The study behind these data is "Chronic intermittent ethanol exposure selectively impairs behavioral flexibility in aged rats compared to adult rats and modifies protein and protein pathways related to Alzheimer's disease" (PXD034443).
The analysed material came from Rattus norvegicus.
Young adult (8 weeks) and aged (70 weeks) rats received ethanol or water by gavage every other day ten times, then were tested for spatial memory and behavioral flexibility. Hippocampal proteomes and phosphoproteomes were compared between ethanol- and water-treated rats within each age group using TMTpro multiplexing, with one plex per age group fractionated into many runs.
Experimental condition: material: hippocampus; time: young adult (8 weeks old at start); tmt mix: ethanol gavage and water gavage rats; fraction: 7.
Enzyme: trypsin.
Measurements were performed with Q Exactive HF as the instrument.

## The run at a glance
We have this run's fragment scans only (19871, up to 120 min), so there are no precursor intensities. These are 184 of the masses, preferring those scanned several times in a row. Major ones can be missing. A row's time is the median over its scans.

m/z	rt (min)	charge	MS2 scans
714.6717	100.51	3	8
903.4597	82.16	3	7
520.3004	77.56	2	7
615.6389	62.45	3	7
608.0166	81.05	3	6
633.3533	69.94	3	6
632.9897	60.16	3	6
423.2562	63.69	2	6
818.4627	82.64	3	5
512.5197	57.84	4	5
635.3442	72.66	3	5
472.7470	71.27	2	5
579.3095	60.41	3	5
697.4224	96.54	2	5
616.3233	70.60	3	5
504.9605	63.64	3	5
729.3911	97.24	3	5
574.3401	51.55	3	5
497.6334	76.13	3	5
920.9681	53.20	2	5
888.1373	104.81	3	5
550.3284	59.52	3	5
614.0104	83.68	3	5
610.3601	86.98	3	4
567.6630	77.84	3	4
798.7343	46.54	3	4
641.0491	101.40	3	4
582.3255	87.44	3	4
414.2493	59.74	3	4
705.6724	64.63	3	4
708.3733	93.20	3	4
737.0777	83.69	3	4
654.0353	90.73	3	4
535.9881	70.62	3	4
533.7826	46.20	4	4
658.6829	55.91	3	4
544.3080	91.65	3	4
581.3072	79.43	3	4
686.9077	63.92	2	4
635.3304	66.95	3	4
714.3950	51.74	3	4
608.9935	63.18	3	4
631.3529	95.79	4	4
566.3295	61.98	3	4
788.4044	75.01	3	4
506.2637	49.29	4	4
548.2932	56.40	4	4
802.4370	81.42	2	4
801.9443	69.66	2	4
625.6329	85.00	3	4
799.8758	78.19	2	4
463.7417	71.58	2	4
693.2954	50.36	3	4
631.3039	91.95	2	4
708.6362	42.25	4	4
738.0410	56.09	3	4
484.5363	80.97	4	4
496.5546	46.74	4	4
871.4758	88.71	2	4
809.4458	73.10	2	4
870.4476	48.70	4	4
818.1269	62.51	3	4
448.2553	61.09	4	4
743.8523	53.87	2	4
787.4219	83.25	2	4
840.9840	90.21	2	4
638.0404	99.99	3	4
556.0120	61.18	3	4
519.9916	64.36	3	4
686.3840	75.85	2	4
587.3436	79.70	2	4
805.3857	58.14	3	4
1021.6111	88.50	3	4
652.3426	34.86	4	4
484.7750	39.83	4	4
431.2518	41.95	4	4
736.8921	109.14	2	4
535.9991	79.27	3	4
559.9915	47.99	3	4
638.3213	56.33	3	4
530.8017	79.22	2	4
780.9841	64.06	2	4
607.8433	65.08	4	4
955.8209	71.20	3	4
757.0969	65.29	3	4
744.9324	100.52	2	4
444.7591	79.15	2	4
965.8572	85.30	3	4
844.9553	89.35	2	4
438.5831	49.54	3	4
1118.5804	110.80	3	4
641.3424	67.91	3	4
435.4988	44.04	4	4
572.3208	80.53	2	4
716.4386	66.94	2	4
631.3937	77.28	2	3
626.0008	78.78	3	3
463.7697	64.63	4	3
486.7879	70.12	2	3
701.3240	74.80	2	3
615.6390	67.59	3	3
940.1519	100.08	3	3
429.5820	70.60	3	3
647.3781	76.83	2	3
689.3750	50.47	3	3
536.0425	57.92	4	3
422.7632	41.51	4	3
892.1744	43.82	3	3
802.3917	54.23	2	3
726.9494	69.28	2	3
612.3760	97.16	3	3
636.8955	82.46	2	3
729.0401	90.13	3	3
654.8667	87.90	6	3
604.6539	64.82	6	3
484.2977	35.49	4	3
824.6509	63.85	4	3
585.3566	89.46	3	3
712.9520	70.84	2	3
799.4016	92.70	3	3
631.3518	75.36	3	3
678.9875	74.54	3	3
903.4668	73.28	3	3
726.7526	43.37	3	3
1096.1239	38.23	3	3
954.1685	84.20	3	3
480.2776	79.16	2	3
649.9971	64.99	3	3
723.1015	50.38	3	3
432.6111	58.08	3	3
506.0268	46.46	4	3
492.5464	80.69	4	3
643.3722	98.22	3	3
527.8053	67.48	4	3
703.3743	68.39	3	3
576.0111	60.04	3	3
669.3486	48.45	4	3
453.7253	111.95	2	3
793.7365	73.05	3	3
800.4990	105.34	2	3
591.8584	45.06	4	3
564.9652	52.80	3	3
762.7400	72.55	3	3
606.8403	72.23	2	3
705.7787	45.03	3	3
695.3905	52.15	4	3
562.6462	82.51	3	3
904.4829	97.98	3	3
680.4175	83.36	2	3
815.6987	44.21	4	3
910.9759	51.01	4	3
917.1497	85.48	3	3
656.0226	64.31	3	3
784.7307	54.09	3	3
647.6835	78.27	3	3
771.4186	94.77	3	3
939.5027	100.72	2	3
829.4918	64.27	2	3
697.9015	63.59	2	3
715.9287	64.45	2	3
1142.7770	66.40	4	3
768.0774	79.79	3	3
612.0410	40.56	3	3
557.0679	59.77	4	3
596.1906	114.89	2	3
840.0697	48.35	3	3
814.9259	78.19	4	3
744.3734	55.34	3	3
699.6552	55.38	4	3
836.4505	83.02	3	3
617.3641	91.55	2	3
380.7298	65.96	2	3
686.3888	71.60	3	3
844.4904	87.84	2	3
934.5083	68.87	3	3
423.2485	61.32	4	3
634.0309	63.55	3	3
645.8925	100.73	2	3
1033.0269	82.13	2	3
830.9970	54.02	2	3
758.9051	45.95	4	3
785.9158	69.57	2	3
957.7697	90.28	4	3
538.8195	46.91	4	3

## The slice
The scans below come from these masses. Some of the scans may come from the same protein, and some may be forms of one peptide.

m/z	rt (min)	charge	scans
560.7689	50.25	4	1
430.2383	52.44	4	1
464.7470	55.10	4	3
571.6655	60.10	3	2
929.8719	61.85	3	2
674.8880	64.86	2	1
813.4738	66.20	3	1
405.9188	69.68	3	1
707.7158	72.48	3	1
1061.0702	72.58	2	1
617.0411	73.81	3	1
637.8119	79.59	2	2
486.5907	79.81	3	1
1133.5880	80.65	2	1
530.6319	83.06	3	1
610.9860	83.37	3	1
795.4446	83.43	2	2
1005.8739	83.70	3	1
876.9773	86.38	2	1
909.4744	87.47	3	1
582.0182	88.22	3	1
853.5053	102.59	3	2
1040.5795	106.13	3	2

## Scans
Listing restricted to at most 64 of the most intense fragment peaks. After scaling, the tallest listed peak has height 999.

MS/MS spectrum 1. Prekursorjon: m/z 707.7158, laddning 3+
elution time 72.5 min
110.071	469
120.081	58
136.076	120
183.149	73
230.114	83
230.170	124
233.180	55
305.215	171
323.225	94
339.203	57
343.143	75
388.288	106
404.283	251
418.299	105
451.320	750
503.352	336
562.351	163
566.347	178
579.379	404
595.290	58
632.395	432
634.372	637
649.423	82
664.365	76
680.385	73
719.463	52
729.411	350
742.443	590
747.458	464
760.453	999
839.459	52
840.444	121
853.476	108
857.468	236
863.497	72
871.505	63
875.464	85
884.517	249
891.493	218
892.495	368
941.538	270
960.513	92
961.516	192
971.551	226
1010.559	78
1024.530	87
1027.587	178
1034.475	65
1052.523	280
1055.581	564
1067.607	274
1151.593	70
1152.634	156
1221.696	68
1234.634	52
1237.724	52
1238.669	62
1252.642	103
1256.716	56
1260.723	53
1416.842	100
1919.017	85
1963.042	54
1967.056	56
Putative peptide: (tmtpro)-VVEQMC(cam)VTQYQK(tmtpro)
P(correct): 99%
From: Major prion protein (Prnp, P13852)
Fragment annotation:
m/z 451.320: y1
m/z 579.379: y2
m/z 742.443: y3
m/z 971.551: y5
m/z 404.283: b1
m/z 503.352: b2
m/z 632.395: b3
m/z 760.453: b4
m/z 891.493: b5
m/z 562.351: y2-NH3
m/z 853.476: y4-NH3
m/z 863.497: a5
m/z 136.076: immonium Y
m/z 305.215: tag ion

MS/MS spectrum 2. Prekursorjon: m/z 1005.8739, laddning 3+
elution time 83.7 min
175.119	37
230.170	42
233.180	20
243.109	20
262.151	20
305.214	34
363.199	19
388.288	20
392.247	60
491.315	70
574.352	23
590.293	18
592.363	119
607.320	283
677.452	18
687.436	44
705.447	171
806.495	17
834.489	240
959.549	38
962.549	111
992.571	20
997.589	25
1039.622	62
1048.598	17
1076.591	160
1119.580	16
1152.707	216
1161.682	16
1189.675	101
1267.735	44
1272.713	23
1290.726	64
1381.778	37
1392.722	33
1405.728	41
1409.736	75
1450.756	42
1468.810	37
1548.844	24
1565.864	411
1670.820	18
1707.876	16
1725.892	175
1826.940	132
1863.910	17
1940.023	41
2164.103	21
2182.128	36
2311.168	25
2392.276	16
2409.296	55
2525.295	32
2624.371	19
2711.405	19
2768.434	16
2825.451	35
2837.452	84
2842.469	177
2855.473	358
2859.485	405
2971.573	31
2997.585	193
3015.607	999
Putative peptide: (tmtpro)-SVTLEQNLTC(cam)PSNDLK(tmtpro)PFTSR
P(correct): 99%
From: Long-chain-fatty-acid--CoA ligase ACSBG1 (Acsbg1, Q924N5)
Fragment annotation:
m/z 175.119: y1
m/z 262.151: y2
m/z 363.199: y3
m/z 607.320: y5
m/z 1039.622: y6
m/z 1152.707: y7
m/z 1267.735: y8
m/z 1381.778: y9
m/z 1468.810: y10
m/z 1565.864: y11
m/z 1725.892: y12
m/z 1826.940: y13
m/z 1940.023: y14
m/z 2182.128: y16
m/z 2311.168: y17
m/z 2525.295: y19
m/z 2624.371: y20
m/z 392.247: b1
m/z 491.315: b2
m/z 592.363: b3
m/z 705.447: b4
m/z 834.489: b5
m/z 962.549: b6
m/z 1076.591: b7
m/z 1189.675: b8
m/z 1290.726: b9
m/z 1450.756: b10
m/z 1863.910: b14
m/z 2409.296: b16
m/z 590.293: y5-NH3
m/z 1548.844: y11-NH3
m/z 1707.876: y12-H2O
m/z 2164.103: y16-H2O
m/z 574.352: b3-H2O
m/z 687.436: b4-H2O
m/z 1272.713: b9-H2O
m/z 2392.276: b16-NH3
m/z 677.452: a4
m/z 806.495: a5
m/z 1048.598: a7
m/z 1161.682: a8
m/z 3015.607: precursor
m/z 243.109: QN internal
m/z 959.549: PSNDLK(tmtpro) internal
m/z 305.214: tag ion

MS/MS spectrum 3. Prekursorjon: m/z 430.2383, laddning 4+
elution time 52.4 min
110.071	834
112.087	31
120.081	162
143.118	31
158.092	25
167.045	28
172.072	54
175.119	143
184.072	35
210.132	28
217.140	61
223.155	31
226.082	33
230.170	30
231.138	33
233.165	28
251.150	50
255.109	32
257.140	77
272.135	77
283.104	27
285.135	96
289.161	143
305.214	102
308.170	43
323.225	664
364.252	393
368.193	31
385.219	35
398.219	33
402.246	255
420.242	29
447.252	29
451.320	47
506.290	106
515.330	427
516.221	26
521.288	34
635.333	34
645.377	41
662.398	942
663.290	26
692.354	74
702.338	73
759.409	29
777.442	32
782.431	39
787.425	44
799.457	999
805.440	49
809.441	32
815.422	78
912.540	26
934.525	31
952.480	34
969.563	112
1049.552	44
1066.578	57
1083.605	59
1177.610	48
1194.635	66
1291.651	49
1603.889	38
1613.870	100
Putative peptide: (tmtpro)-NSENGIHFLLNR
P(correct): 99%
From: G-rich sequence factor 1 (Grsf1, A0A8I6G4I5)
Fragment annotation:
m/z 175.119: y1
m/z 289.161: y2
m/z 402.246: y3
m/z 515.330: y4
m/z 662.398: y5
m/z 799.457: y6
m/z 912.540: y7
m/z 969.563: y8
m/z 1083.605: y9
m/z 506.290: b2
m/z 635.333: b3
m/z 158.092: y1-NH3
m/z 272.135: y2-NH3
m/z 385.219: y3-NH3
m/z 645.377: y5-NH3
m/z 782.431: y6-NH3
m/z 1066.578: y9-NH3
m/z 1194.635: y10-H2O
m/z 172.072: NG internal
m/z 223.155: IH-CO internal
m/z 251.150: IH internal
m/z 257.140: HF-CO internal
m/z 285.135: HF internal
m/z 308.170: GIH internal
m/z 398.219: IHF internal
m/z 110.071: immonium H
m/z 112.087: immonium R-NH3
m/z 120.081: immonium F
m/z 305.214: tag ion

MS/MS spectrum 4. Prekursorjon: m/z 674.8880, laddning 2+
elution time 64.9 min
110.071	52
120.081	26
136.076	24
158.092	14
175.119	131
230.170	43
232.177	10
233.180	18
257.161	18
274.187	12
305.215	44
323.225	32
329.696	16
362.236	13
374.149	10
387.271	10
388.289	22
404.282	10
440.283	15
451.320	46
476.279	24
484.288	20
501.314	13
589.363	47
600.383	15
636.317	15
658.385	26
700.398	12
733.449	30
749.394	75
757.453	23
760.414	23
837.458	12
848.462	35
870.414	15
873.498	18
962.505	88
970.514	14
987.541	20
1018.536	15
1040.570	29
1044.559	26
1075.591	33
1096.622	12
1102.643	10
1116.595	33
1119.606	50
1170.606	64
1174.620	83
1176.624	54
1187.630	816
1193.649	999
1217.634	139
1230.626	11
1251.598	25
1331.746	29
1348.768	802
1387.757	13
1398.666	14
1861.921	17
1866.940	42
Putative peptide: (tmtpro)-GNLC(cam)VNIVR
P(correct): 90%
From: Complement C1q subcomponent subunit B (C1qb, P31721)
Fragment annotation:
m/z 175.119: y1
m/z 274.187: y2
m/z 387.271: y3
m/z 501.314: y4
m/z 600.383: y5
m/z 760.414: y6
m/z 873.498: y7
m/z 987.541: y8
m/z 362.236: b1
m/z 476.279: b2
m/z 589.363: b3
m/z 749.394: b4
m/z 848.462: b5
m/z 962.505: b6
m/z 1075.591: b7
m/z 158.092: y1-NH3
m/z 257.161: y2-NH3
m/z 484.288: y4-NH3
m/z 970.514: y8-NH3
m/z 1348.768: precursor
m/z 305.215: tag ion

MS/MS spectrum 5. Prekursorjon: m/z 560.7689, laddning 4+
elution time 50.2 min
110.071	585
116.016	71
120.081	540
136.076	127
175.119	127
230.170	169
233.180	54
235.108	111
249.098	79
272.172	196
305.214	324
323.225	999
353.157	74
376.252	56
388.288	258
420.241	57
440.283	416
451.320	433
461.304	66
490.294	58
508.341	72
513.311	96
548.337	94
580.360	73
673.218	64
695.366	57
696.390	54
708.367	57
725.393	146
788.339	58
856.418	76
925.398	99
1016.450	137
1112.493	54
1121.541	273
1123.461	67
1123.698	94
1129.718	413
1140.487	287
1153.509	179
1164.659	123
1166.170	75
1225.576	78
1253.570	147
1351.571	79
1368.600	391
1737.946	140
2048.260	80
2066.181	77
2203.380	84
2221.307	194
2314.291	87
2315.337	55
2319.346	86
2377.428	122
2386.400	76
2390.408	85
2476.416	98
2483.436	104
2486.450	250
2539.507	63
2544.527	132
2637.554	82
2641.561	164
Putative peptide: (tmtpro)-NTHC(cam)C(cam)YIDFC(cam)NK(tmtpro)
P(correct): 90%
From: Activin receptor type-1B (Acvr1b, P80202)
Fragment annotation:
m/z 451.320: y1
m/z 725.393: y3
m/z 1140.487: b6
m/z 1253.570: b7
m/z 1368.600: b8
m/z 548.337: y2-NH3
m/z 708.367: y3-NH3
m/z 1123.461: b6-NH3
m/z 1351.571: b8-NH3
m/z 1112.493: a6
m/z 1225.576: a7
m/z 110.071: immonium H
m/z 120.081: immonium F
m/z 136.076: immonium Y
m/z 305.214: tag ion

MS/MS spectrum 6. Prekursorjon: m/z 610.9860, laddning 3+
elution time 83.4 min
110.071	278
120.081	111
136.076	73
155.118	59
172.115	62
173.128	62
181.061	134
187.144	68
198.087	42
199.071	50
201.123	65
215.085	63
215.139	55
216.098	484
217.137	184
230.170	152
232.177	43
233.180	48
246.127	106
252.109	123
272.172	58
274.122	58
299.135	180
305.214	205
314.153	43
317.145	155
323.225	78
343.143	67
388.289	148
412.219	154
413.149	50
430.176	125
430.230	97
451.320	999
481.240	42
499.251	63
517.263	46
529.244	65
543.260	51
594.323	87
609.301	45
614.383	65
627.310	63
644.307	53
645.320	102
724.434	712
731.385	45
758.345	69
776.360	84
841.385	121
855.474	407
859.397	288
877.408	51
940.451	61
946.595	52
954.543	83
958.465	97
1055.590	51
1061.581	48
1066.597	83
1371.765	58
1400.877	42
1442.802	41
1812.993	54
Putative peptide: SQTLSQMTVMLC(cam)K(tmtpro)
P(correct): 99%
From: Family with sequence similarity 114, member A2 (Fam114a2, A0ABK0LAK6)
Fragment annotation:
m/z 451.320: y1
m/z 724.434: y3
m/z 855.474: y4
m/z 954.543: y5
m/z 1055.590: y6
m/z 216.098: b2
m/z 317.145: b3
m/z 430.230: b4
m/z 517.263: b5
m/z 645.320: b6
m/z 776.360: b7
m/z 877.408: b8
m/z 594.323: y2-NH3
m/z 198.087: b2-H2O
m/z 199.071: b2-NH3
m/z 299.135: b3-H2O
m/z 412.219: b4-H2O
m/z 499.251: b5-H2O
m/z 627.310: b6-H2O
m/z 758.345: b7-H2O
m/z 859.397: b8-H2O
m/z 958.465: b9-H2O
m/z 173.128: LS-CO internal
m/z 187.144: TL-CO internal
m/z 201.123: LS internal
m/z 215.139: TL internal
m/z 246.127: LC(cam)-CO internal
m/z 274.122: LC(cam) internal
m/z 305.214: tag ion

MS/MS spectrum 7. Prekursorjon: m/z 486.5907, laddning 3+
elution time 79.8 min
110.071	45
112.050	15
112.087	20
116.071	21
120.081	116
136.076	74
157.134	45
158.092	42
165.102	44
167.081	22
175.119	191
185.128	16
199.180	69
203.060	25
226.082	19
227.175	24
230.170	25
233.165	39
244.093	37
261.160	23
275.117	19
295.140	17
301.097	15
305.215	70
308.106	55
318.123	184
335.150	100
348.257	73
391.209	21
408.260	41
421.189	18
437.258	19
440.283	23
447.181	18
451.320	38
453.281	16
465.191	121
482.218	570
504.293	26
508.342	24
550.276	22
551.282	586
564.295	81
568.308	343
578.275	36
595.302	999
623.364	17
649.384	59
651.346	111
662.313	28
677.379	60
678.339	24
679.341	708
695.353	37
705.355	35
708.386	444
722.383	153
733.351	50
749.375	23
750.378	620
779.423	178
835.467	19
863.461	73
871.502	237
Putative peptide: (tmtpro)-MDQAIIFC(cam)R
P(correct): 99%
From: ATP-dependent RNA helicase DDX1 (Ddx1, Q641Y8)
Fragment annotation:
m/z 175.119: y1
m/z 335.150: y2
m/z 482.218: y3
m/z 595.302: y4
m/z 708.386: y5
m/z 779.423: y6
m/z 551.282: b2
m/z 679.341: b3
m/z 750.378: b4
m/z 863.461: b5
m/z 158.092: y1-NH3
m/z 318.123: y2-NH3
m/z 465.191: y3-NH3
m/z 578.275: y4-NH3
m/z 662.313: b3-NH3
m/z 733.351: b4-NH3
m/z 408.260: a1
m/z 651.346: a3
m/z 722.383: a4
m/z 835.467: a5
m/z 157.134: AI-CO internal
m/z 185.128: AI internal
m/z 199.180: II-CO internal
m/z 227.175: II internal
m/z 233.165: IF-CO internal
m/z 244.093: DQ internal
m/z 261.160: IF internal
m/z 308.106: FC(cam) internal
m/z 421.189: IFC(cam) internal
m/z 112.087: immonium R-NH3
m/z 120.081: immonium F
m/z 305.215: tag ion

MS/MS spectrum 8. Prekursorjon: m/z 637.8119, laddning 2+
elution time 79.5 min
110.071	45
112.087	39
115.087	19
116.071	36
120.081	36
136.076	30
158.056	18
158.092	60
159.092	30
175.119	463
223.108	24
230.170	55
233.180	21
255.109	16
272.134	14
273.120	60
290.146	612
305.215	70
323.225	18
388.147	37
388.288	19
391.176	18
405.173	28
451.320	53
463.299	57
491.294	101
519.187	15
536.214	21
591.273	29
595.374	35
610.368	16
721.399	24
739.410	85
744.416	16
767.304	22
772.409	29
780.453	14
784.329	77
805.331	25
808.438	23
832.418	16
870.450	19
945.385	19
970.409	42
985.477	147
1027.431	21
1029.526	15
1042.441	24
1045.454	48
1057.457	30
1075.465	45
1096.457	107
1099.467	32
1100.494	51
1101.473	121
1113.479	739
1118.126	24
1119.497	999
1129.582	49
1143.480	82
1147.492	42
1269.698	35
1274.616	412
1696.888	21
Putative peptide: (tmtpro)-WFTMDDR
P(correct): 99%
From: Centaurin alpha (Q63629)
Fragment annotation:
m/z 175.119: y1
m/z 290.146: y2
m/z 405.173: y3
m/z 536.214: y4
m/z 784.329: y6
m/z 491.294: b1
m/z 739.410: b3
m/z 870.450: b4
m/z 985.477: b5
m/z 1100.494: b6
m/z 158.092: y1-NH3
m/z 272.134: y2-H2O
m/z 273.120: y2-NH3
m/z 388.147: y3-NH3
m/z 519.187: y4-NH3
m/z 767.304: y6-NH3
m/z 721.399: b3-H2O
m/z 463.299: a1
m/z 610.368: a2
m/z 1274.616: precursor
m/z 112.087: immonium R-NH3
m/z 120.081: immonium F
m/z 159.092: immonium W
m/z 305.215: tag ion

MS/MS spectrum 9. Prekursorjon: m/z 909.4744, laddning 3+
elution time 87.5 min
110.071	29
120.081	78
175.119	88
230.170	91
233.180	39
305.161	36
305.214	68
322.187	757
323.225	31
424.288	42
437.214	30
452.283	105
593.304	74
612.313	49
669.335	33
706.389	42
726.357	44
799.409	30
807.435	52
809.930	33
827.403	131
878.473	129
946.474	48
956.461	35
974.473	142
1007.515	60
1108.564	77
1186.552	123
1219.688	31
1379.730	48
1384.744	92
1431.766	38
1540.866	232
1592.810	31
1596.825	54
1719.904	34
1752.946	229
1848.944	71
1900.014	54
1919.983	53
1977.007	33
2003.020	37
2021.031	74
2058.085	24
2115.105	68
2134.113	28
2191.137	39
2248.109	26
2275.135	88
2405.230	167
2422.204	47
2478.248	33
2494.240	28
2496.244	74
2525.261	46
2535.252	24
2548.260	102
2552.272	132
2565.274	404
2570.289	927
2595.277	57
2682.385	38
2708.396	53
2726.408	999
Putative peptide: (tmtpro)-FC(cam)GGTFPDK(tmtpro)TEATIGVDFR
P(correct): 99%
From: small monomeric GTPase (Rab33a, D3ZCU8)
Fragment annotation:
m/z 175.119: y1
m/z 322.187: y2
m/z 437.214: y3
m/z 593.304: y5
m/z 706.389: y6
m/z 807.435: y7
m/z 878.473: y8
m/z 1007.515: y9
m/z 1108.564: y10
m/z 1540.866: y11
m/z 1752.946: y13
m/z 1900.014: y14
m/z 2058.085: y16
m/z 2115.105: y17
m/z 2275.135: y18
m/z 452.283: b1
m/z 612.313: b2
m/z 669.335: b3
m/z 726.357: b4
m/z 827.403: b5
m/z 974.473: b6
m/z 1186.552: b8
m/z 809.930: b9++
m/z 1719.904: b10
m/z 1848.944: b11
m/z 1919.983: b12
m/z 2021.031: b13
m/z 2134.113: b14
m/z 2191.137: b15
m/z 2405.230: b17
m/z 305.161: y2-NH3
m/z 956.461: b6-H2O
m/z 2003.020: b13-H2O
m/z 2535.252: b18-NH3
m/z 424.288: a1
m/z 799.409: a5
m/z 946.474: a6
m/z 2726.408: precursor
m/z 120.081: immonium F
m/z 305.214: tag ion

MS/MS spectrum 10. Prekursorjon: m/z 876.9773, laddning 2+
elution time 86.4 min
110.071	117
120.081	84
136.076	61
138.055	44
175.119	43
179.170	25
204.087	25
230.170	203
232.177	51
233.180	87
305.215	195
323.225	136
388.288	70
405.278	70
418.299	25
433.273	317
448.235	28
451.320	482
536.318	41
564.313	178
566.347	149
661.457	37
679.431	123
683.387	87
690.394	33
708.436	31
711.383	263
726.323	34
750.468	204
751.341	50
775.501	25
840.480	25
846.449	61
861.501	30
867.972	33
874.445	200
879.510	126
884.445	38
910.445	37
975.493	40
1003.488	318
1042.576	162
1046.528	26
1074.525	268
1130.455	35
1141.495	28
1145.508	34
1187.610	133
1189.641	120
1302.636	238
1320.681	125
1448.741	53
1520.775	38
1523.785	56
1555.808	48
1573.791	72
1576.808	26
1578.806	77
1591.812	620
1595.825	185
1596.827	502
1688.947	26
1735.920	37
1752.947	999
Putative peptide: (tmtpro)-QMFYEALDK(tmtpro)
P(correct): 99%
From: Long-chain-fatty-acid--CoA ligase ACSBG1 (Acsbg1, Q924N5)
Fragment annotation:
m/z 451.320: y1
m/z 566.347: y2
m/z 679.431: y3
m/z 750.468: y4
m/z 879.510: y5
m/z 1042.576: y6
m/z 1189.641: y7
m/z 1320.681: y8
m/z 433.273: b1
m/z 564.313: b2
m/z 711.383: b3
m/z 874.445: b4
m/z 1003.488: b5
m/z 1074.525: b6
m/z 1187.610: b7
m/z 1302.636: b8
m/z 861.501: y5-H2O
m/z 405.278: a1
m/z 536.318: a2
m/z 683.387: a3
m/z 846.449: a4
m/z 975.493: a5
m/z 1046.528: a6
m/z 867.972: precursor-H2O++
m/z 1752.947: precursor
m/z 120.081: immonium F
m/z 136.076: immonium Y
m/z 305.215: tag ion

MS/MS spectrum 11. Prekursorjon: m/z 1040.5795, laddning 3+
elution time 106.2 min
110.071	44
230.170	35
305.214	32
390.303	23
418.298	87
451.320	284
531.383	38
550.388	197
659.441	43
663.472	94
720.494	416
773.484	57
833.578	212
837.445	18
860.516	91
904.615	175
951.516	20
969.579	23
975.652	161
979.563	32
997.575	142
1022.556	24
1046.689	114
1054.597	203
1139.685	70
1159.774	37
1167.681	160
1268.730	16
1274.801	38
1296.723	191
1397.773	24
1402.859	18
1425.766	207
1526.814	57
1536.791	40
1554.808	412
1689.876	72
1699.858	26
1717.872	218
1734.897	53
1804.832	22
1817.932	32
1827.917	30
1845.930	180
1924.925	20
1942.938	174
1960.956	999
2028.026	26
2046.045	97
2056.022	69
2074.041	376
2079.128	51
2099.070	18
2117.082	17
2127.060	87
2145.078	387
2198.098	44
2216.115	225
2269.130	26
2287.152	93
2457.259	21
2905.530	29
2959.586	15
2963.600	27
Putative peptide: (tmtpro)-ILQNSHGIEEEYQDLAAALGLVK(tmtpro)
P(correct): 99%
From: Rho guanine nucleotide exchange factor 2 (Arhgef2, Q5FVC2)
Fragment annotation:
m/z 451.320: y1
m/z 550.388: y2
m/z 663.472: y3
m/z 720.494: y4
m/z 833.578: y5
m/z 904.615: y6
m/z 975.652: y7
m/z 1046.689: y8
m/z 1159.774: y9
m/z 1274.801: y10
m/z 1402.859: y11
m/z 418.298: b1
m/z 531.383: b2
m/z 659.441: b3
m/z 773.484: b4
m/z 860.516: b5
m/z 997.575: b6
m/z 1054.597: b7
m/z 1167.681: b8
m/z 1296.723: b9
m/z 1425.766: b10
m/z 1554.808: b11
m/z 1717.872: b12
m/z 1845.930: b13
m/z 1960.956: b14
m/z 2074.041: b15
m/z 2145.078: b16
m/z 2216.115: b17
m/z 2287.152: b18
m/z 2457.259: b20
m/z 979.563: b6-H2O
m/z 1536.791: b11-H2O
m/z 1699.858: b12-H2O
m/z 1827.917: b13-H2O
m/z 1942.938: b14-H2O
m/z 2056.022: b15-H2O
m/z 2127.060: b16-H2O
m/z 2198.098: b17-H2O
m/z 2269.130: b18-H2O
m/z 390.303: a1
m/z 969.579: a6
m/z 1139.685: a8
m/z 1268.730: a9
m/z 1397.773: a10
m/z 1526.814: a11
m/z 1689.876: a12
m/z 1817.932: a13
m/z 2046.045: a15
m/z 2117.082: a16
m/z 110.071: immonium H
m/z 305.214: tag ion

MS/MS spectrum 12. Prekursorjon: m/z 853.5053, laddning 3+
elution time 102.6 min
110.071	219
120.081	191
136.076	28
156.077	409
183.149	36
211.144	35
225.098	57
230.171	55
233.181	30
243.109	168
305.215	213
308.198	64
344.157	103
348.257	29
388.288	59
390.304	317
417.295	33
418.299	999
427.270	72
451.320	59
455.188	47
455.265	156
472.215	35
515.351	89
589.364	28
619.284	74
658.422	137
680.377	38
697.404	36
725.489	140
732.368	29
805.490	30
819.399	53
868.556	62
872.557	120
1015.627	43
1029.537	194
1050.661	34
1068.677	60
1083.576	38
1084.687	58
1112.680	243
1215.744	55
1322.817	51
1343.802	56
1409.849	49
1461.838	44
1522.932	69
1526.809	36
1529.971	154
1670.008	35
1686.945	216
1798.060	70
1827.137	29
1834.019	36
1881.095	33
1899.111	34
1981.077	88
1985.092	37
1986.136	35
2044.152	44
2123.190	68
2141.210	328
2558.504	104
Putative peptide: (tmtpro)-IPPLFPQK(tmtpro)PLSLFQTSH
P(correct): 99%
From: Cell cycle and apoptosis regulator 2 (Ccar2, F1LM55)
Fragment annotation:
m/z 156.077: y1
m/z 243.109: y2
m/z 344.157: y3
m/z 472.215: y4
m/z 619.284: y5
m/z 732.368: y6
m/z 819.399: y7
m/z 1029.537: y9
m/z 1461.838: y10
m/z 1686.945: y12
m/z 1834.019: y13
m/z 2044.152: y15
m/z 2141.210: y16
m/z 418.299: b1
m/z 515.351: b2
m/z 725.489: b4
m/z 872.557: b5
m/z 1529.971: b8
m/z 1827.137: b11
m/z 225.098: y2-H2O
m/z 455.188: y4-NH3
m/z 2123.190: y16-H2O
m/z 390.304: a1
m/z 2558.504: precursor
m/z 183.149: PL-CO internal
m/z 211.144: PL internal
m/z 308.198: PPL internal
m/z 455.265: PPLF internal
m/z 658.422: PQK(tmtpro) internal
m/z 680.377: PPLFPQ internal
m/z 805.490: FPQK(tmtpro) internal
m/z 868.556: PQK(tmtpro)PL internal
m/z 1015.627: PLFPQK(tmtpro) internal
m/z 110.071: immonium H
m/z 120.081: immonium F
m/z 305.215: tag ion

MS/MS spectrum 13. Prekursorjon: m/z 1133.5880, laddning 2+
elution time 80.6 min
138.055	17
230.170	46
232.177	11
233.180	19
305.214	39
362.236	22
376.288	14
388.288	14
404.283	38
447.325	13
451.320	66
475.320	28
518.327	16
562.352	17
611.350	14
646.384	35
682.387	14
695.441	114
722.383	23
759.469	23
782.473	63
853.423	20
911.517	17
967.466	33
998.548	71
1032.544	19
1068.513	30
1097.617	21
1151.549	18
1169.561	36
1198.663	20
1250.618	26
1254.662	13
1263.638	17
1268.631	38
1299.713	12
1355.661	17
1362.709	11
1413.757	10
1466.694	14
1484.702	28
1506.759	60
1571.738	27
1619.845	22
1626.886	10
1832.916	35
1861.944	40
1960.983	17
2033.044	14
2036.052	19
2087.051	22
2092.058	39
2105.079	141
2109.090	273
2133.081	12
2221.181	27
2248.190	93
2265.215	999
Putative peptide: (tmtpro)-GISC(cam)MNTTVSESPFK(tmtpro)
P(correct): 99%
From: inorganic diphosphatase (Ppa1, Q499R7)
Fragment annotation:
m/z 451.320: y1
m/z 695.441: y3
m/z 782.473: y4
m/z 911.517: y5
m/z 998.548: y6
m/z 1097.617: y7
m/z 1198.663: y8
m/z 1299.713: y9
m/z 1413.757: y10
m/z 362.236: b1
m/z 475.320: b2
m/z 562.352: b3
m/z 722.383: b4
m/z 853.423: b5
m/z 967.466: b6
m/z 1068.513: b7
m/z 1169.561: b8
m/z 1268.631: b9
m/z 1355.661: b10
m/z 1484.702: b11
m/z 1571.738: b12
m/z 1151.549: b8-H2O
m/z 1250.618: b9-H2O
m/z 1466.694: b11-H2O
m/z 447.325: a2
m/z 305.214: tag ion

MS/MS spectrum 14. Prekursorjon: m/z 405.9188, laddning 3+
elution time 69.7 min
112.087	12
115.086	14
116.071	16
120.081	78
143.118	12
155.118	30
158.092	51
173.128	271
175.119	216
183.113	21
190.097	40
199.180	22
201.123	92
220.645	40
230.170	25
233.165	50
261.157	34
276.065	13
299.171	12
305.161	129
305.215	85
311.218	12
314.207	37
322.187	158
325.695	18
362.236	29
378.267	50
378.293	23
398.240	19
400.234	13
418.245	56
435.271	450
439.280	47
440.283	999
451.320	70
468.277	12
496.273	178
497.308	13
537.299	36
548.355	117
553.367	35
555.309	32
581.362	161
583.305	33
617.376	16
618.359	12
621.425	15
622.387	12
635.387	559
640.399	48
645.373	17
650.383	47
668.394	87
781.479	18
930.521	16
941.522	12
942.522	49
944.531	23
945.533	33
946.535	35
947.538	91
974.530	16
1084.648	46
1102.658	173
Putative peptide: (tmtpro)-LYSLLFR
P(correct): 98%
From: Complex III subunit 9 (Uqcr10, A0A9K3Y7E2)
Fragment annotation:
m/z 175.119: y1
m/z 322.187: y2
m/z 435.271: y3
m/z 548.355: y4
m/z 635.387: y5
m/z 581.362: b2
m/z 668.394: b3
m/z 781.479: b4
m/z 158.092: y1-NH3
m/z 305.161: y2-NH3
m/z 418.245: y3-NH3
m/z 617.376: y5-H2O
m/z 618.359: y5-NH3
m/z 650.383: b3-H2O
m/z 553.367: a2
m/z 640.399: a3
m/z 173.128: SL-CO internal
m/z 183.113: SL-H2O internal
m/z 201.123: SL internal
m/z 233.165: LF-CO internal
m/z 261.157: LF internal
m/z 314.207: SLL internal
m/z 112.087: immonium R-NH3
m/z 120.081: immonium F
m/z 305.215: tag ion

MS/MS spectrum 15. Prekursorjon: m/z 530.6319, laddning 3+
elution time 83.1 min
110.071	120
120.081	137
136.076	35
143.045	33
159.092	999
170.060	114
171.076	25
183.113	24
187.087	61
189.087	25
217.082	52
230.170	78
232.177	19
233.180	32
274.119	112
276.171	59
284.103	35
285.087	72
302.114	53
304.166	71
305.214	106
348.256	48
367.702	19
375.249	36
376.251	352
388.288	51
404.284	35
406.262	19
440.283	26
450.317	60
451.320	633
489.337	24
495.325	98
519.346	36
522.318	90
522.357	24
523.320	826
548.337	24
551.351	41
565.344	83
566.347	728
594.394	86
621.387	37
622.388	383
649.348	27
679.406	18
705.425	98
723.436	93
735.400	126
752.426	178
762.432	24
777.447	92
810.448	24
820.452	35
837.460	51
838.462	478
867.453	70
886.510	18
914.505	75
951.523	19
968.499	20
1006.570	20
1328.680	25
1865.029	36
Putative peptide: (tmtpro)-AFVTDWDK(tmtpro)
P(correct): 99%
From: ATPase family AAA domain-containing protein 3A (Atad3a, Q3KRE0)
Fragment annotation:
m/z 451.320: y1
m/z 566.347: y2
m/z 752.426: y3
m/z 867.453: y4
m/z 968.499: y5
m/z 376.251: b1
m/z 523.320: b2
m/z 622.388: b3
m/z 723.436: b4
m/z 838.462: b5
m/z 548.337: y2-H2O
m/z 735.400: y3-NH3
m/z 705.425: b4-H2O
m/z 820.452: b5-H2O
m/z 348.256: a1
m/z 495.325: a2
m/z 594.394: a3
m/z 189.087: TD-CO internal
m/z 217.082: TD internal
m/z 274.119: DW-CO internal
m/z 302.114: DW internal
m/z 120.081: immonium F
m/z 159.092: immonium W
m/z 305.214: tag ion

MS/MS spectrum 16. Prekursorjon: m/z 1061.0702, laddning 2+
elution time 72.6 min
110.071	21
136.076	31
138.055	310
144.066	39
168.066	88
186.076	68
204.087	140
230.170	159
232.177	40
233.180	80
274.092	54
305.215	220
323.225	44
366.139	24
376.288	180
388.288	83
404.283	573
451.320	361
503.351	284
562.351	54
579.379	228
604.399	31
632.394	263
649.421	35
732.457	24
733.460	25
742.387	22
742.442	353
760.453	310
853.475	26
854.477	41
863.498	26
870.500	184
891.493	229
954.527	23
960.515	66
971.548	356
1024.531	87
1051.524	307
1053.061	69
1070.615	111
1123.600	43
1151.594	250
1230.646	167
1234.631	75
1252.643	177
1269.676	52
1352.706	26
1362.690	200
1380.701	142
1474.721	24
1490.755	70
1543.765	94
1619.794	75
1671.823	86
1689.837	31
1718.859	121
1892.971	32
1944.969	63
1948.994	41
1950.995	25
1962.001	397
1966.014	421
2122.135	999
The same neutral mass as scan 1, at another charge and at about the same time. Shared peaks include scan 1's b2, b3, b4, b5, y1, y2, y3 and y5.
Putative peptide: (tmtpro)-VVEQMC(cam)VTQYQK(tmtpro)
P(correct): 99%
From: Major prion protein (Prnp, P13852)
Fragment annotation:
m/z 451.320: y1
m/z 579.379: y2
m/z 742.442: y3
m/z 870.500: y4
m/z 971.548: y5
m/z 1070.615: y6
m/z 1230.646: y7
m/z 404.283: b1
m/z 503.351: b2
m/z 632.394: b3
m/z 760.453: b4
m/z 891.493: b5
m/z 1051.524: b6
m/z 562.351: y2-NH3
m/z 853.475: y4-NH3
m/z 954.527: y5-NH3
m/z 376.288: a1
m/z 604.399: a3
m/z 732.457: a4
m/z 863.498: a5
m/z 136.076: immonium Y
m/z 305.215: tag ion

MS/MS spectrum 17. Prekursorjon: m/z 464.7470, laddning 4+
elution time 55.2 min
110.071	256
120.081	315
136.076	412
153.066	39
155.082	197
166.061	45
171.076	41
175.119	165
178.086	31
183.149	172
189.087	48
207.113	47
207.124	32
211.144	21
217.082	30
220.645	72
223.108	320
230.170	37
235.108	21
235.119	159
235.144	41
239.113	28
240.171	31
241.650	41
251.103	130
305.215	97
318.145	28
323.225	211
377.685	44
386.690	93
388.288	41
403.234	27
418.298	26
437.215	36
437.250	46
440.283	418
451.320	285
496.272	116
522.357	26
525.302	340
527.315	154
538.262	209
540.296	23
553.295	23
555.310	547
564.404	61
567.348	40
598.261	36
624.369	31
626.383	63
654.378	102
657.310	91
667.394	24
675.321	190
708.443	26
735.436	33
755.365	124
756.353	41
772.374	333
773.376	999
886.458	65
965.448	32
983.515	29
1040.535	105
Putative peptide: (tmtpro)-SYVYGPIPHTFDR
P(correct): 99%
From: Cytochrome c oxidase subunit 4 isoform 1, mitochondrial (Cox4i1, P10888)
Fragment annotation:
m/z 175.119: y1
m/z 437.215: y3
m/z 538.262: y4
m/z 675.321: y5
m/z 772.374: y6
m/z 386.690: y6++
m/z 555.310: b2
m/z 654.378: b3
m/z 657.310: y5-H2O
m/z 377.685: y6-H2O++
m/z 527.315: a2
m/z 626.383: a3
m/z 318.145: YGP internal
m/z 598.261: PHTFD internal
m/z 110.071: immonium H
m/z 120.081: immonium F
m/z 136.076: immonium Y
m/z 305.215: tag ion

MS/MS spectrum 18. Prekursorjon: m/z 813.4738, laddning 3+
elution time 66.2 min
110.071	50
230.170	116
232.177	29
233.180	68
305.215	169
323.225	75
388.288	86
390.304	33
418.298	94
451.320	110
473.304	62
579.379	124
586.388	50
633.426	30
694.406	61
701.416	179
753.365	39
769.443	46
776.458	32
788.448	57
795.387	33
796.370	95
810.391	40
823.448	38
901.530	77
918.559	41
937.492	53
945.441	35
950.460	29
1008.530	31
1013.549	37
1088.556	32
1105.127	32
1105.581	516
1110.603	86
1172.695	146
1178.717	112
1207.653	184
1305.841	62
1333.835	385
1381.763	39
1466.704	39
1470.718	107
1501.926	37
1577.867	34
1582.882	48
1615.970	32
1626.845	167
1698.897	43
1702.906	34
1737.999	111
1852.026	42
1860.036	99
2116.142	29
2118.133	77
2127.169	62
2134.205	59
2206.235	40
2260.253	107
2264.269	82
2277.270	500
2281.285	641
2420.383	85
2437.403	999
Putative peptide: (tmtpro)-PALDSLK(tmtpro)PANEDQK(tmtpro)
P(correct): 99%
From: 60 kDa heat shock protein, mitochondrial (Hspd1, P63039)
Fragment annotation:
m/z 451.320: y1
m/z 579.379: y2
m/z 694.406: y3
m/z 823.448: y4
m/z 937.492: y5
m/z 1008.530: y6
m/z 1105.581: y7
m/z 769.443: y8++
m/z 1737.999: y10
m/z 473.304: b2
m/z 586.388: b3
m/z 701.416: b4
m/z 788.448: b5
m/z 901.530: b6
m/z 1333.835: b7
m/z 1501.926: b9
m/z 1615.970: b10
m/z 1860.036: b12
m/z 1088.556: y7-NH3
m/z 1305.841: a7
m/z 633.426: SLK(tmtpro) internal
m/z 305.215: tag ion

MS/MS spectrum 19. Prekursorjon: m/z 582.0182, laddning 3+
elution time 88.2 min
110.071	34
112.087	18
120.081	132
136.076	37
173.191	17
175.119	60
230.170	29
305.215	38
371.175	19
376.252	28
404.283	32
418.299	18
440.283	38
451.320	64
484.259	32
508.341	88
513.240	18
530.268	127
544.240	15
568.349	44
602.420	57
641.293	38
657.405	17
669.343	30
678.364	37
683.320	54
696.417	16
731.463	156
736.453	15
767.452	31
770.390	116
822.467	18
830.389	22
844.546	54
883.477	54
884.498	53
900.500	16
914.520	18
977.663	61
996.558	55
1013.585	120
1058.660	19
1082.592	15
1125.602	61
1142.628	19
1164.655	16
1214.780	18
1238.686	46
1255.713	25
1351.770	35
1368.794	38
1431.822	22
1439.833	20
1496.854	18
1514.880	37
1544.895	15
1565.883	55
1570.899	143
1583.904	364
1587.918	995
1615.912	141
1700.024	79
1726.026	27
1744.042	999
Putative peptide: (tmtpro)-ALLELLTRPGNSR
P(correct): 99%
From: Centaurin alpha (Q63629)
Fragment annotation:
m/z 175.119: y1
m/z 530.268: y5
m/z 900.500: y8
m/z 1013.585: y9
m/z 1142.628: y10
m/z 1255.713: y11
m/z 1368.794: y12
m/z 376.252: b1
m/z 602.420: b3
m/z 731.463: b4
m/z 844.546: b5
m/z 1214.780: b8
m/z 513.240: y5-NH3
m/z 669.343: y6-NH3
m/z 770.390: y7-NH3
m/z 883.477: y8-NH3
m/z 996.558: y9-NH3
m/z 1125.602: y10-NH3
m/z 1238.686: y11-NH3
m/z 1351.770: y12-NH3
m/z 1744.042: precursor
m/z 112.087: immonium R-NH3
m/z 305.215: tag ion

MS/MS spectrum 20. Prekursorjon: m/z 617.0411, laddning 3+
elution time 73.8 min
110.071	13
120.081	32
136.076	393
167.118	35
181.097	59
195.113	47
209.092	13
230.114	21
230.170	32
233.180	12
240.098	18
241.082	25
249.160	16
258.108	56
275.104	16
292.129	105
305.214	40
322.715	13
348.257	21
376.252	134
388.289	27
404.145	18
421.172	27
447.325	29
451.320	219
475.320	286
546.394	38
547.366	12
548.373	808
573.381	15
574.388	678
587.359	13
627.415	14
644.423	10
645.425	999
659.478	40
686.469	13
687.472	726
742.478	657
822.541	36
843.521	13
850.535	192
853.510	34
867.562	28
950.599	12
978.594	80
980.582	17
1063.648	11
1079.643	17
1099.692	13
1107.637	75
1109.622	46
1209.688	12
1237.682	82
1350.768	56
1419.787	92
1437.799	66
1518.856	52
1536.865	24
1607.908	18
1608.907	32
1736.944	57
Putative peptide: (tmtpro)-AVVIYQEPPPK(tmtpro)
P(correct): 99%
From: Long-chain-fatty-acid--CoA ligase ACSBG1 (Acsbg1, Q924N5)
Fragment annotation:
m/z 451.320: y1
m/z 548.373: y2
m/z 645.425: y3
m/z 742.478: y4
m/z 376.252: b1
m/z 475.320: b2
m/z 574.388: b3
m/z 687.472: b4
m/z 850.535: b5
m/z 978.594: b6
m/z 1107.637: b7
m/z 627.415: y3-H2O
m/z 853.510: y5-H2O
m/z 348.257: a1
m/z 447.325: a2
m/z 546.394: a3
m/z 659.478: a4
m/z 822.541: a5
m/z 950.599: a6
m/z 1079.643: a7
m/z 167.118: PP-CO internal
m/z 195.113: PP internal
m/z 230.114: QE-CO internal
m/z 240.098: QE-H2O internal
m/z 258.108: QE internal
m/z 292.129: YQ internal
m/z 421.172: YQE internal
m/z 136.076: immonium Y
m/z 305.214: tag ion

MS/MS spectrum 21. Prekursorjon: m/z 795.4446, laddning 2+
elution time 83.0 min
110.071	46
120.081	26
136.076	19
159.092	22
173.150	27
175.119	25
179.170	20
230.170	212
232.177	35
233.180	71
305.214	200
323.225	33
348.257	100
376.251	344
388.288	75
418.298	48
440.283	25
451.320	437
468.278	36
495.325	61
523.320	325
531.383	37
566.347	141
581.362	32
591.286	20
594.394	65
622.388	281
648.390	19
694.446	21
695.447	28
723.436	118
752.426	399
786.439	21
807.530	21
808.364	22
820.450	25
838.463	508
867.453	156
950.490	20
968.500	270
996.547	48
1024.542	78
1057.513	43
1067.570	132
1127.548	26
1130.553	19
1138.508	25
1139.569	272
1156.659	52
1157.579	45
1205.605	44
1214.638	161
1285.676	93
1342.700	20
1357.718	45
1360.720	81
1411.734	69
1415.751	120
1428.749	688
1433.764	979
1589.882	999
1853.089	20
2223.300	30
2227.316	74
Same neutral mass as scan 15, at another charge and at about the same time. Shared peaks include that scan's b3, b4, b5, y1, y2, y3, y4 and y5.
Putative peptide: (tmtpro)-AFVTDWDK(tmtpro)
P(correct): 99%
From: ATPase family AAA domain-containing protein 3A (Atad3a, Q3KRE0)
Fragment annotation:
m/z 451.320: y1
m/z 566.347: y2
m/z 752.426: y3
m/z 867.453: y4
m/z 968.500: y5
m/z 1067.570: y6
m/z 1214.638: y7
m/z 376.251: b1
m/z 523.320: b2
m/z 622.388: b3
m/z 723.436: b4
m/z 838.463: b5
m/z 1024.542: b6
m/z 1139.569: b7
m/z 950.490: y5-H2O
m/z 820.450: b5-H2O
m/z 348.257: a1
m/z 495.325: a2
m/z 594.394: a3
m/z 996.547: a6
m/z 786.439: precursor-H2O++
m/z 1589.882: precursor
m/z 120.081: immonium F
m/z 159.092: immonium W
m/z 305.214: tag ion

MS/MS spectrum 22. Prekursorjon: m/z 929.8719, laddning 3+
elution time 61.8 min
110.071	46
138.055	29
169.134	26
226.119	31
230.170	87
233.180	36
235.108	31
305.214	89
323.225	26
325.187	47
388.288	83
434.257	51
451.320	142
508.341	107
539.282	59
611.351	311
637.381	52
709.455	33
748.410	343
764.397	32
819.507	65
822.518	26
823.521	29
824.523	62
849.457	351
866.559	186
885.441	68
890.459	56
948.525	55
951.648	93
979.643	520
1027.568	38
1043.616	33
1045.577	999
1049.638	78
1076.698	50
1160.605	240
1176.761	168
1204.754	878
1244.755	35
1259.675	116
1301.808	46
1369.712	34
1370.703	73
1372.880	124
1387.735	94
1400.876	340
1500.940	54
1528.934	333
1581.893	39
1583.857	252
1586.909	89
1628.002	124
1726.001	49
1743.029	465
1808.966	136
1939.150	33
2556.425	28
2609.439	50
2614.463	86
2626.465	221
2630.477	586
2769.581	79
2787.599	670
Putative peptide: (tmtpro)-EK(tmtpro)LPQPVQVDPVTHC(cam)K(tmtpro)
P(correct): 99%
From: Integrin beta-1 (Itgb1, P49134)
Fragment annotation:
m/z 451.320: y1
m/z 611.351: y2
m/z 748.410: y3
m/z 849.457: y4
m/z 948.525: y5
m/z 1045.577: y6
m/z 1160.605: y7
m/z 1259.675: y8
m/z 1387.735: y9
m/z 1583.857: y11
m/z 1808.966: y13
m/z 434.257: b1
m/z 866.559: b2
m/z 979.643: b3
m/z 1076.698: b4
m/z 1204.754: b5
m/z 1301.808: b6
m/z 1400.876: b7
m/z 1528.934: b8
m/z 1628.002: b9
m/z 1743.029: b10
m/z 1939.150: b12
m/z 1027.568: y6-H2O
m/z 1369.712: y9-H2O
m/z 1370.703: y9-NH3
m/z 1726.001: b10-NH3
m/z 951.648: a3
m/z 1176.761: a5
m/z 1372.880: a7
m/z 1500.940: a8
m/z 2787.599: precursor
m/z 226.119: PQ internal
m/z 325.187: QPV internal
m/z 539.282: PVQVD internal
m/z 110.071: immonium H
m/z 305.214: tag ion

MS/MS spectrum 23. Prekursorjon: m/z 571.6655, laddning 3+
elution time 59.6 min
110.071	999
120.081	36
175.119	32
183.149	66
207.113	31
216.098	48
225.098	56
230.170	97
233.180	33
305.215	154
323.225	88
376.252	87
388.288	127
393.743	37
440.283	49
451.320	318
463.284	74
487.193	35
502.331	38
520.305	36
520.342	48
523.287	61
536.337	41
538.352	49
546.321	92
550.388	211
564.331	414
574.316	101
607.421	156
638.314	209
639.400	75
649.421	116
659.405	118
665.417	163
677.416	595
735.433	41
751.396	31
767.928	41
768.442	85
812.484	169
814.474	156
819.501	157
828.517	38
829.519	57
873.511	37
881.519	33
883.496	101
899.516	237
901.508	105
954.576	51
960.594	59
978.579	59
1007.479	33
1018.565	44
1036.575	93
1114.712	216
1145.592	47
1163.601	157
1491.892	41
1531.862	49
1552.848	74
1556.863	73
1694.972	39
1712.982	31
Putative peptide: (tmtpro)-SATLHSFDVK(tmtpro)
P(correct): 99%
From: ATP-dependent RNA helicase DDX1 (Ddx1, Q641Y8)
Fragment annotation:
m/z 451.320: y1
m/z 550.388: y2
m/z 665.417: y3
m/z 812.484: y4
m/z 899.516: y5
m/z 1036.575: y6
m/z 463.284: b2
m/z 564.331: b3
m/z 677.416: b4
m/z 814.474: b5
m/z 901.508: b6
m/z 1163.601: b8
m/z 1018.565: y6-H2O
m/z 546.321: b3-H2O
m/z 659.405: b4-H2O
m/z 883.496: b6-H2O
m/z 1145.592: b8-H2O
m/z 536.337: a3
m/z 649.421: a4
m/z 873.511: a6
m/z 1712.982: precursor
m/z 225.098: HS internal
m/z 487.193: HSFD internal
m/z 110.071: immonium H
m/z 120.081: immonium F
m/z 305.215: tag ion

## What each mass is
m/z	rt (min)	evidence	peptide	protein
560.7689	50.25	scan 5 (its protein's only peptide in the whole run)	(tmtpro)-NTHC(cam)C(cam)YIDFC(cam)NK(tmtpro)	Acvr1b (rests on one peptide)
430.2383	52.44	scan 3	(tmtpro)-NSENGIHFLLNR	Grsf1
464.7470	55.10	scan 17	(tmtpro)-SYVYGPIPHTFDR	Cox4i1
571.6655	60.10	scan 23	(tmtpro)-SATLHSFDVK(tmtpro)	Ddx1
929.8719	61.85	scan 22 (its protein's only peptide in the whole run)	(tmtpro)-EK(tmtpro)LPQPVQVDPVTHC(cam)K(tmtpro)	Itgb1 (rests on one peptide)
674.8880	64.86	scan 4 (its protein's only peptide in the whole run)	(tmtpro)-GNLC(cam)VNIVR	C1qb (rests on one peptide)
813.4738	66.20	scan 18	(tmtpro)-PALDSLK(tmtpro)PANEDQK(tmtpro)	Hspd1
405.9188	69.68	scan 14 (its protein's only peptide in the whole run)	(tmtpro)-LYSLLFR	Uqcr10 (rests on one peptide)
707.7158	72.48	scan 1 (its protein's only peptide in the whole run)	(tmtpro)-VVEQMC(cam)VTQYQK(tmtpro)	Prnp (rests on one peptide)
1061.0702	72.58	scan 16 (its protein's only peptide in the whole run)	(tmtpro)-VVEQMC(cam)VTQYQK(tmtpro)	Prnp (rests on one peptide)
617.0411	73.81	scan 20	(tmtpro)-AVVIYQEPPPK(tmtpro)	Acsbg1
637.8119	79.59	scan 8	(tmtpro)-WFTMDDR	Centaurin alpha (Q63629)
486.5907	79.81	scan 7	(tmtpro)-MDQAIIFC(cam)R	Ddx1
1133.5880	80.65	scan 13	(tmtpro)-GISC(cam)MNTTVSESPFK(tmtpro)	Ppa1
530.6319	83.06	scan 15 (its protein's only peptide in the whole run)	(tmtpro)-AFVTDWDK(tmtpro)	Atad3a (rests on one peptide)
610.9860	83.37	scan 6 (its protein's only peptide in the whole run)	SQTLSQMTVMLC(cam)K(tmtpro)	Fam114a2 (rests on one peptide)
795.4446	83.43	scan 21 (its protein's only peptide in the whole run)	(tmtpro)-AFVTDWDK(tmtpro)	Atad3a (rests on one peptide)
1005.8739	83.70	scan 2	(tmtpro)-SVTLEQNLTC(cam)PSNDLK(tmtpro)PFTSR	Acsbg1
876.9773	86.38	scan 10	(tmtpro)-QMFYEALDK(tmtpro)	Acsbg1
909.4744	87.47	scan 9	(tmtpro)-FC(cam)GGTFPDK(tmtpro)TEATIGVDFR	Rab33a
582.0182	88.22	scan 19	(tmtpro)-ALLELLTRPGNSR	Centaurin alpha (Q63629)
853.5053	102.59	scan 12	(tmtpro)-IPPLFPQK(tmtpro)PLSLFQTSH	Ccar2
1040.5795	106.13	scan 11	(tmtpro)-ILQNSHGIEEEYQDLAAALGLVK(tmtpro)	Arhgef2

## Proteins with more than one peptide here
- Scans 2, 10 and 20: 3 peptides of Long-chain-fatty-acid--CoA ligase ACSBG1 (Acsbg1, Q924N5). These scans cover residues 104-112, 228-238 and 403-423 of its 721 residues.
- Scans 7 and 23: 2 peptides of ATP-dependent RNA helicase DDX1 (Ddx1, Q641Y8). These scans cover residues 407-416 and 506-514 of its 740 residues.
- Scans 8 and 19: 2 peptides of Centaurin alpha (Q63629). These scans cover residues 8-20 and 276-282 of its 419 residues.